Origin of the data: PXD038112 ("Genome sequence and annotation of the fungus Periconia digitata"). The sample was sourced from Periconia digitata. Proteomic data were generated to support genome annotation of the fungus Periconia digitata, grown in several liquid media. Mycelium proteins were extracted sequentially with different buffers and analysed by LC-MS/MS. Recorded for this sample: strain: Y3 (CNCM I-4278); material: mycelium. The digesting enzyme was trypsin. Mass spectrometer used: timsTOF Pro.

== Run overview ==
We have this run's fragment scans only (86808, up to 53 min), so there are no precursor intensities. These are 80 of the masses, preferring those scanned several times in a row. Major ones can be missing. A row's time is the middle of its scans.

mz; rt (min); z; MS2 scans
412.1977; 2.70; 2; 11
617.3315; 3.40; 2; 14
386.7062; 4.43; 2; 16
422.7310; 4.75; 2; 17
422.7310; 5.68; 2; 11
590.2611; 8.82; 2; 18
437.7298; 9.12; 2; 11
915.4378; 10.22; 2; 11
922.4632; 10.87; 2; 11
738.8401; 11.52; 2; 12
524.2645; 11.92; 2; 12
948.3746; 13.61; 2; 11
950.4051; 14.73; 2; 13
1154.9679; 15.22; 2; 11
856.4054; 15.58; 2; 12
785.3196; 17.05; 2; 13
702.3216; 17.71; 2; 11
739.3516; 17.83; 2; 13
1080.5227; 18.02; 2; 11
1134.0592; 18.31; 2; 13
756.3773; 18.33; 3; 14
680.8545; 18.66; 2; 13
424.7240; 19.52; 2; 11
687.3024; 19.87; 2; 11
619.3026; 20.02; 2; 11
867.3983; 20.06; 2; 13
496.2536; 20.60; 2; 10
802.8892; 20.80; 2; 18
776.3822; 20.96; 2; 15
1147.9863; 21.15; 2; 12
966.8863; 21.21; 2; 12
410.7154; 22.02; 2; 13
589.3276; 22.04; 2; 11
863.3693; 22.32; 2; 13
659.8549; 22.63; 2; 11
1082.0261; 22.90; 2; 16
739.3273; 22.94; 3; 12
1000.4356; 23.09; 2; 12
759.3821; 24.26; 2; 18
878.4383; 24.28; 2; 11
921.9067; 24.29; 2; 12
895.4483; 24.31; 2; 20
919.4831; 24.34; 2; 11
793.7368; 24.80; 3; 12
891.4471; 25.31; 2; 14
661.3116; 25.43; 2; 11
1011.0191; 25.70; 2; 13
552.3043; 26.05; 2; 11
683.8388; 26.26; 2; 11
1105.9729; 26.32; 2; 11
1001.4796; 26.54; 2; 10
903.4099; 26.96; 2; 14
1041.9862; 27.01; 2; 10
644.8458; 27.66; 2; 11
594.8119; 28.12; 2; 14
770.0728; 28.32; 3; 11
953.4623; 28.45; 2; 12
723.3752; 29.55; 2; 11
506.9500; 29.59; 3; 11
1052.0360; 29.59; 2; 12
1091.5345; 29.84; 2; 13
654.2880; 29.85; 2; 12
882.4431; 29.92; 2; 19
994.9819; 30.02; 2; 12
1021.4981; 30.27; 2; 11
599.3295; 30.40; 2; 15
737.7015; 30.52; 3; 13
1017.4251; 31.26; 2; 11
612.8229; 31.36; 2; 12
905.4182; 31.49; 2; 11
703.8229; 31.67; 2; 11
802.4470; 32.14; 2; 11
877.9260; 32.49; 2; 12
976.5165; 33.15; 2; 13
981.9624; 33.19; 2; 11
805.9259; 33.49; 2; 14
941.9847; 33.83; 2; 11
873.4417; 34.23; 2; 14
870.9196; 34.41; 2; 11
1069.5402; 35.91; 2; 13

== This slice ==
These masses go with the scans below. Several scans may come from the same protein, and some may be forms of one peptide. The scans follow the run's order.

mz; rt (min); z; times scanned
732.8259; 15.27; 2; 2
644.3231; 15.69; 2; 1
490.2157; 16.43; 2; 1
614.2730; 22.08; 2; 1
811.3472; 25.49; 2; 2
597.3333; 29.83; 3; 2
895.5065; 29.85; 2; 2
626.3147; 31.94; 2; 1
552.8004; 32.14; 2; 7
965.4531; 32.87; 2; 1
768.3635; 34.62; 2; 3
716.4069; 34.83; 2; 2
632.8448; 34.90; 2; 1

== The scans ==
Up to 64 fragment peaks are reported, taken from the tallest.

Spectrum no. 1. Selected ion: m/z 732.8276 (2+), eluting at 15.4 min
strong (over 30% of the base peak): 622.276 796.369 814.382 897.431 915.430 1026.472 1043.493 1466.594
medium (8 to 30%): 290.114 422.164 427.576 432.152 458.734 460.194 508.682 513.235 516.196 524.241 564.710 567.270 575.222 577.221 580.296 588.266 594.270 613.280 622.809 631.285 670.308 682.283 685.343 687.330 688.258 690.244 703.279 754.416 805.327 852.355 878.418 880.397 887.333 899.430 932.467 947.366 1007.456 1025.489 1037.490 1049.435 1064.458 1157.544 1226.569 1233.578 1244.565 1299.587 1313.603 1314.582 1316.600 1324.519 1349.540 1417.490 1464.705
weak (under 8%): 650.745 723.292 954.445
Sequences that fit:
* VIQQDTETQMSAN (70%)
* something else (30%)
Peak labels: 290.114: internal MSA, 422.164: y4, 567.270: b5-NH3, 685.343: b6, 796.369: b7-H2O, 814.382: b7, 897.431: b8-H2O, 915.430: b8, 1025.489: b9-H2O, 1026.472: b9-NH3, 1043.493: b9, 1314.582: b12-H2O

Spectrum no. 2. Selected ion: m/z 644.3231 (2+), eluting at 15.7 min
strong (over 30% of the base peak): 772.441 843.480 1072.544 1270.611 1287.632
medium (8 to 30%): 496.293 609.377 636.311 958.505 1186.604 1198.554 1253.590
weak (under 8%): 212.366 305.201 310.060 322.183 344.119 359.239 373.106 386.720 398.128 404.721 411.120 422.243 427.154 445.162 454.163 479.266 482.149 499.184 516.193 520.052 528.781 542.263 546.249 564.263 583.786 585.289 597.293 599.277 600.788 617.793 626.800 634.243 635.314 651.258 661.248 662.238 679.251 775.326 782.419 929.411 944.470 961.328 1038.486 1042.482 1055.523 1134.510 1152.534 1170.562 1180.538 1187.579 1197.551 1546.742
Sequences that fit: unknown

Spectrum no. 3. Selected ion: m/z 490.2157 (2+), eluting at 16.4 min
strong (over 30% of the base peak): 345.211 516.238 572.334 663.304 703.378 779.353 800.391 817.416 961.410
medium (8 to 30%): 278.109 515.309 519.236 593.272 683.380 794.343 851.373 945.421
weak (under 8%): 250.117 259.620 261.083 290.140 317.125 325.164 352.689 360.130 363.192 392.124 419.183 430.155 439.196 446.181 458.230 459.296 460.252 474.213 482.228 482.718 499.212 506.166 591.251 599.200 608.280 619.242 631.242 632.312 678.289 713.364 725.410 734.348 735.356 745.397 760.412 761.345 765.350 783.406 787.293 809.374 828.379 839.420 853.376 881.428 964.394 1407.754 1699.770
Sequences that fit:
* QGMFPEDR (99%)
Peak labels: 290.140: y2, 317.125: b3, 419.183: y3, 446.181: b4-H2O, 499.212: y4-NH3, 516.238: y4, 663.304: y5, 794.343: y6

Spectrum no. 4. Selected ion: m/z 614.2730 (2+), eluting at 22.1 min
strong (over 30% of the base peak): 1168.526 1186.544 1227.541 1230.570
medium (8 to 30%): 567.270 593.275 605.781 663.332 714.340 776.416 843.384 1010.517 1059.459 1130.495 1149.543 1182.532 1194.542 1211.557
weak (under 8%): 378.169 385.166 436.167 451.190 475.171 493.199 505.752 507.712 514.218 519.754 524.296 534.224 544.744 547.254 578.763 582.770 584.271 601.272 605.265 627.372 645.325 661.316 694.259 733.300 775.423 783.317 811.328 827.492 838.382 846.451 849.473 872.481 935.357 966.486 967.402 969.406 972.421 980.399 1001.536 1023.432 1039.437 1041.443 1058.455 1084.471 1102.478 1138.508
Sequences that fit:
* PASEEFGFDTK (99%)
Peak labels: 385.166: b4, 514.218: b5, 567.270: y5, 605.265: precursor-H2O(2+), 714.340: y6, 843.384: y7, 972.421: y8, 980.399: b9, 1041.443: y9-H2O, 1059.459: y9, 1130.495: y10, 1227.541: precursor

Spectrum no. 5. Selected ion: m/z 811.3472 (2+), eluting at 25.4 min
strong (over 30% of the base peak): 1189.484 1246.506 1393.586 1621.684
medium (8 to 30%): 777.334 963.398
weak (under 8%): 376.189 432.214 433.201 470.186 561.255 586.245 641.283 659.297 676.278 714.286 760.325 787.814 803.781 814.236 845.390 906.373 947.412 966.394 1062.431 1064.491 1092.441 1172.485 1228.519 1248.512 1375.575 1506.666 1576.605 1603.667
Sequences that fit:
* DLFGPEGETDEQER (99%)
Peak labels: 376.189: b3, 432.214: y3, 433.201: b4, 561.255: y4, 586.245: y10-H2O(2+), 641.283: b6-H2O, 659.297: b6, 676.278: y5, 760.325: y6-NH3, 777.334: y6, 906.373: y7, 963.398: y8, 1092.441: y9, 1172.485: b11-H2O, 1189.484: y10, 1228.519: y11-H2O, 1246.506: y11, 1375.575: y12-H2O, 1393.586: y12, 1506.666: y13, 1621.684: precursor

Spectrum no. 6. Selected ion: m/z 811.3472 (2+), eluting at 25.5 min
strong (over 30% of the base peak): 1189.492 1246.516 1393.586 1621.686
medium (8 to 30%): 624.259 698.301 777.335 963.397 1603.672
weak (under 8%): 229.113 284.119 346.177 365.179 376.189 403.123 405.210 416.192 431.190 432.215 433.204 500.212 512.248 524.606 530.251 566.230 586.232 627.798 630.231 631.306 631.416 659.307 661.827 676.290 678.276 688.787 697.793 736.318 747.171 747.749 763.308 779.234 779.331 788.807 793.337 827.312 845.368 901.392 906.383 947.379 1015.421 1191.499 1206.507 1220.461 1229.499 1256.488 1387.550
Same precursor as scan 5 and at about the same time. Shared peaks include scan 5's y3, y5, y6, y7, y8, y10, y11 and y12.
Sequences that fit:
* DLFGPEGETDEQER (99%)
Peak labels: 376.189: b3, 405.210: a4, 431.190: internal FGPE, 432.215: y3, 433.204: b4, 512.248: b5-H2O, 530.251: b5, 631.306: a6, 659.307: b6, 676.290: y5, 688.787: y12-NH3(2+), 698.301: b7-H2O, 777.335: y6, 845.368: b8, 906.383: y7, 963.397: y8, 1189.492: y10, 1229.499: y11-NH3, 1246.516: y11, 1393.586: y12, 1621.686: precursor

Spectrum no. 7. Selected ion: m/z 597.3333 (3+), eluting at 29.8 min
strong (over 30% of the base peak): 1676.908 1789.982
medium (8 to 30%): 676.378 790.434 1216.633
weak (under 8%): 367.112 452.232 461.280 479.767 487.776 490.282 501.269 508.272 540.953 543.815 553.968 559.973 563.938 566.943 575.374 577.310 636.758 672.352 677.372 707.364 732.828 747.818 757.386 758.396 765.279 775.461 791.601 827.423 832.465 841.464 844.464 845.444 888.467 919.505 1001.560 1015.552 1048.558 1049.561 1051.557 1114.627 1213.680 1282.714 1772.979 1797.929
Sequences that fit:
* LPLLHPAESGVVSLETK (99%)
Peak labels: 461.280: internal PLLH, 479.767: b9(2+), 490.282: y4, 508.272: b10(2+), 577.310: y5, 676.378: y6, 775.461: y7, 790.434: y15(2+), 832.465: y8, 919.505: y9, 1015.552: b10, 1048.558: y10, 1114.627: b11, 1213.680: b12, 1216.633: y12, 1282.714: b13-H2O, 1676.908: y16, 1789.982: precursor

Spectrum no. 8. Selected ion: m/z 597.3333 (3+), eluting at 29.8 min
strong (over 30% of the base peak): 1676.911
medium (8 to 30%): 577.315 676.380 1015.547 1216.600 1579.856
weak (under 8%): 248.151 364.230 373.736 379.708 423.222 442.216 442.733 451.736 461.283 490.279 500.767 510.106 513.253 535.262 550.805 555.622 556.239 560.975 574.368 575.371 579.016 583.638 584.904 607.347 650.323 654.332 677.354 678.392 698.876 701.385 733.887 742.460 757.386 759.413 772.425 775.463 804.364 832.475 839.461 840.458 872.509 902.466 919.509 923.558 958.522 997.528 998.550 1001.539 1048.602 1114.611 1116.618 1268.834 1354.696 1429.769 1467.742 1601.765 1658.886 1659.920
The same precursor as scan 7 and at about the same time. Shared peaks include that scan's b11, y4, y5, y6, y7, y8, y9 and y16.
Sequences that fit:
* LPLLHPAESGVVSLETK (99%)
Peak labels: 364.230: internal LLH, 451.736: y9-NH3(2+), 461.283: internal PLLH, 490.279: y4, 574.368: b5, 577.315: y5, 607.347: b12(2+), 676.380: y6, 677.354: y13(2+), 733.887: y14(2+), 742.460: b7, 775.463: y7, 832.475: y8, 902.466: y9-NH3, 919.509: y9, 958.522: b9, 997.528: b10-H2O, 1015.547: b10, 1114.611: b11, 1579.856: y15, 1658.886: y16-H2O, 1659.920: y16-NH3, 1676.911: y16

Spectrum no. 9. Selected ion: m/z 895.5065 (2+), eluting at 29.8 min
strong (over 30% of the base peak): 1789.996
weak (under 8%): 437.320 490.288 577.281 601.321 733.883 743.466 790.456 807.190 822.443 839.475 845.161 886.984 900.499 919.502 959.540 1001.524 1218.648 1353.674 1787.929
Same neutral mass as scan 8, at another charge and at about the same time. Recurring here: scan 8's y4, y9 and y14(2+).
Sequences that fit:
* LPLLHPAESGVVSLETK (90%)
Peak labels: 437.320: b4, 490.288: y4, 733.883: y14(2+), 822.443: b16(2+), 886.984: precursor-NH3(2+), 919.502: y9, 1353.674: y13, 1789.996: precursor

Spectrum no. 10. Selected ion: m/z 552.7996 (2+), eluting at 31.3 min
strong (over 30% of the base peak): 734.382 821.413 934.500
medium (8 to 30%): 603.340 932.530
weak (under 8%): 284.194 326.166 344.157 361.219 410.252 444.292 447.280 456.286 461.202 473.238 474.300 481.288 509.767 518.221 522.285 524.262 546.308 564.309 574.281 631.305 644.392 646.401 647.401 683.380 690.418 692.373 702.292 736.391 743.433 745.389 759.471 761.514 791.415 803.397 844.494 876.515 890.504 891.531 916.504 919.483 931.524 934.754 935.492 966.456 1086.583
Sequences that fit:
* GILSMEIVSR (99%)
Peak labels: 284.194: b3, 361.219: y3, 456.286: y4-H2O, 461.202: internal LSME, 473.238: internal MEIV, 474.300: y4, 603.340: y5, 631.305: b6, 734.382: y6, 803.397: y7-H2O, 821.413: y7, 934.500: y8

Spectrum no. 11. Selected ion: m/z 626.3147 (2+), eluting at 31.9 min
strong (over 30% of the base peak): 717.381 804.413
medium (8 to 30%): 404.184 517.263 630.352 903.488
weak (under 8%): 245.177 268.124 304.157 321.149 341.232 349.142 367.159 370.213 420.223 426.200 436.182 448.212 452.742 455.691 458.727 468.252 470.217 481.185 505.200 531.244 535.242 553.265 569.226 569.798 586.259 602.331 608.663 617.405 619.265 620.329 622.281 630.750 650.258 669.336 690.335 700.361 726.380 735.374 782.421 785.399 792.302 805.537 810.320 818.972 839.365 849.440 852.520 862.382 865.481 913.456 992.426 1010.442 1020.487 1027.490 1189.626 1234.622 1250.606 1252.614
Sequences that fit:
* SGGFVSSILGDGR (99%)
Peak labels: 349.142: b4, 404.184: y4, 448.212: b5, 517.263: y5, 535.242: b6, 622.281: b7, 630.352: y6, 700.361: y7-NH3, 717.381: y7, 735.374: b8, 804.413: y8, 903.488: y9, 1020.487: b11

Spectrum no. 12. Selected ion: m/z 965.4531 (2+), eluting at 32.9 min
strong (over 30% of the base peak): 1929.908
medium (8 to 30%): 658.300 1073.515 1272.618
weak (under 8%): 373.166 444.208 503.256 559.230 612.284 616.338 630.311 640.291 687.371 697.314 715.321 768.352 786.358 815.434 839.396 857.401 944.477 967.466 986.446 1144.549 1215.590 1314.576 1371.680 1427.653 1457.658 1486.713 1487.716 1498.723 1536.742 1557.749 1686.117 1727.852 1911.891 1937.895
Sequences that fit:
* DSGIADVGAAEEQAIAGAER (99%)
Peak labels: 373.166: b4, 444.208: b5, 503.256: y5, 559.230: b6, 616.338: y6, 630.311: a7, 640.291: b7-H2O, 658.300: b7, 687.371: y7, 697.314: b8-H2O, 715.321: b8, 768.352: b9-H2O, 786.358: b9, 815.434: y8, 839.396: b10-H2O, 857.401: b10, 944.477: y9, 986.446: b11, 1073.515: y10, 1144.549: y11, 1215.590: y12, 1272.618: y13, 1314.576: b14, 1371.680: y14, 1427.653: b15, 1486.713: y15, 1487.716: y15 13C, 1557.749: y16, 1727.852: y18, 1929.908: precursor

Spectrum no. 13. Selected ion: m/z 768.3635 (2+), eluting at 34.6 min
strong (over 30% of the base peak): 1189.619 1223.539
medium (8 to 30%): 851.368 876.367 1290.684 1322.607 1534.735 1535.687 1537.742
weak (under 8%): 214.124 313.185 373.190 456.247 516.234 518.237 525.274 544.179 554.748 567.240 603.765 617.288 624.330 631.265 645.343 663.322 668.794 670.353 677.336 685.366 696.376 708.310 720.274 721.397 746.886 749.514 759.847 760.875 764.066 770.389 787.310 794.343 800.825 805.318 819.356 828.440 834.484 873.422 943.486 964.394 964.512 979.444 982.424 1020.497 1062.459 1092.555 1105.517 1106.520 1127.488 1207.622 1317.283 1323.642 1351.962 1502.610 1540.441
Compared with scan 3, the neutral mass is about 556.30 Da heavier. Shared peaks include that scan's y4 and y6. Moved by the same mass: scan 3's b3 to 873.422 (b8 here).
Sequences that fit:
* NVVPFQGMFPEDR (99%)
Peak labels: 313.185: b3, 516.234: y4, 554.748: y9-H2O(2+), 603.765: y10-NH3(2+), 685.366: b6, 708.310: internal PFQGMF, 759.847: precursor-NH3(2+), 794.343: y6, 851.368: y7, 873.422: b8, 979.444: y8, 1020.497: b9, 1223.539: y10, 1322.607: y11

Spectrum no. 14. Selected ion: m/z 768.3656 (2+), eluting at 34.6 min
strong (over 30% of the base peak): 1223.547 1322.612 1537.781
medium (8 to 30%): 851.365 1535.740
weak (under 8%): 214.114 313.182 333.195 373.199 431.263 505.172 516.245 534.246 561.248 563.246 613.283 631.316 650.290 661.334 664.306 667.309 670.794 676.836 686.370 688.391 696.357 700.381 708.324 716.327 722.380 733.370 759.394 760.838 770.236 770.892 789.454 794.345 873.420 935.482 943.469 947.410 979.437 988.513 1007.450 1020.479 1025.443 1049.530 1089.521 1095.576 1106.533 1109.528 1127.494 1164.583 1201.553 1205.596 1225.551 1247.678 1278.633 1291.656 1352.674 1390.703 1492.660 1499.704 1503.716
The same precursor as scan 13 and at about the same time. The peaks in common include that scan's b8, b9, y4, y6, y7, y8, y10 and y11.
Sequences that fit:
* NVVPFQGMFPEDR (99%)
Peak labels: 214.114: b2, 313.182: b3, 516.245: y4, 561.248: internal PFQGM, 794.345: y6, 851.365: y7, 873.420: b8, 979.437: y8, 1020.479: b9, 1223.547: y10, 1322.612: y11

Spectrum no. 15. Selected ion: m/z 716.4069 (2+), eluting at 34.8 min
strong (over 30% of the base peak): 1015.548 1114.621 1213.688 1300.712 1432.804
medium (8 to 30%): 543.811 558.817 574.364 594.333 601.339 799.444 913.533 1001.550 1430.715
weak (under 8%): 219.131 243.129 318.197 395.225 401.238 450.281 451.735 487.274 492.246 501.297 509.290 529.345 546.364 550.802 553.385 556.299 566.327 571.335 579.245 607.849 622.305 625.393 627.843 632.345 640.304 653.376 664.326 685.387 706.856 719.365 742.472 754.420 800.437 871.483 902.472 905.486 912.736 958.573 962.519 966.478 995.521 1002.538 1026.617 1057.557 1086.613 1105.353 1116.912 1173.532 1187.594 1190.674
Against scan 7, this peptide measures about 358.18 Da lighter. The peaks in common include that scan's b10, b11 and b12. Moved by the same mass: scan 7's y5 to 219.131 (y2 here), y6 to 318.197 (y3 here).
Sequences that fit:
* LPLLHPAESGVVSL (99%)
Peak labels: 219.131: y2, 318.197: y3, 574.364: b5, 742.472: b7, 871.483: b8, 995.521: y10, 1015.548: b10, 1114.621: b11, 1213.688: b12, 1300.712: b13

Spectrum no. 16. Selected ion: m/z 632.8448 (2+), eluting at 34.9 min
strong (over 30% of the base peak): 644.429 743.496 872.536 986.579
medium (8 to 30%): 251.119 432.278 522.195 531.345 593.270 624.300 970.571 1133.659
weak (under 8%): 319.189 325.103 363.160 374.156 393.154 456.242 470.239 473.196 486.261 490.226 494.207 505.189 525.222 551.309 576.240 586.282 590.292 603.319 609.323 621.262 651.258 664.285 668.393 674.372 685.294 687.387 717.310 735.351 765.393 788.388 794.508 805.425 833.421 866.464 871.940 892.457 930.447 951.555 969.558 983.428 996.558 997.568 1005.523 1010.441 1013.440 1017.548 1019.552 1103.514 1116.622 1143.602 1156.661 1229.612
Sequences that fit:
* MFNEVLVLATK (99%)
Peak labels: 251.119: a2, 319.189: y3, 393.154: b3, 432.278: y4, 456.242: internal NEVL, 490.226: internal FNEV, 522.195: b4, 531.345: y5, 593.270: a5, 621.262: b5, 644.429: y6, 717.310: b6-NH3, 743.496: y7, 805.425: a7, 833.421: b7, 872.536: y8, 969.558: y9-NH3, 986.579: y9, 1017.548: b9, 1116.622: y10-NH3, 1133.659: y10

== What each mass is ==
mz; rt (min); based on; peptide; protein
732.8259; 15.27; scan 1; VIQQDTETQMSAN (uncertain); Double-strand-break repair protein rad21 (A0A9W4UGI2), if the peptide is right
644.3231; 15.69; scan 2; unassigned; -
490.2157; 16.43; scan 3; QGMFPEDR; Double-strand-break repair protein rad21 (A0A9W4UGI2)
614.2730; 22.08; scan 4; PASEEFGFDTK; Double-strand-break repair protein rad21 (A0A9W4UGI2)
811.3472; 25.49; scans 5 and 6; DLFGPEGETDEQER; Double-strand-break repair protein rad21 (A0A9W4UGI2)
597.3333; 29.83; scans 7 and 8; LPLLHPAESGVVSLETK; Double-strand-break repair protein rad21 (A0A9W4UGI2)
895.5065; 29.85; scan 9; LPLLHPAESGVVSLETK; Double-strand-break repair protein rad21 (A0A9W4UGI2)
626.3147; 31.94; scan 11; SGGFVSSILGDGR; Double-strand-break repair protein rad21 (A0A9W4UGI2)
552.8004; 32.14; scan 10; GILSMEIVSR; Double-strand-break repair protein rad21 (A0A9W4UGI2)
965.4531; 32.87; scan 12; DSGIADVGAAEEQAIAGAER; Double-strand-break repair protein rad21 (A0A9W4UGI2)
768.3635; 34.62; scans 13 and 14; NVVPFQGMFPEDR; Double-strand-break repair protein rad21 (A0A9W4UGI2)
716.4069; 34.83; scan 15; LPLLHPAESGVVSL; Double-strand-break repair protein rad21 (A0A9W4UGI2)
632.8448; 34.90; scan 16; MFNEVLVLATK; Double-strand-break repair protein rad21 (A0A9W4UGI2)

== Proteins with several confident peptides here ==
- Scans 3, 4, 5, 6, 7, 8, 9, 10, 11, 12, 13, 14, 15 and 16: 10 peptides of Double-strand-break repair protein rad21 (PDIGIT_LOCUS7648, A0A9W4UGI2). These scans cover residues 204-214, 363-375, 385-394, 402-421, 485-501, 509-522, 525-537 and 546-556 of its 634 residues. Scan 1 may belong here too.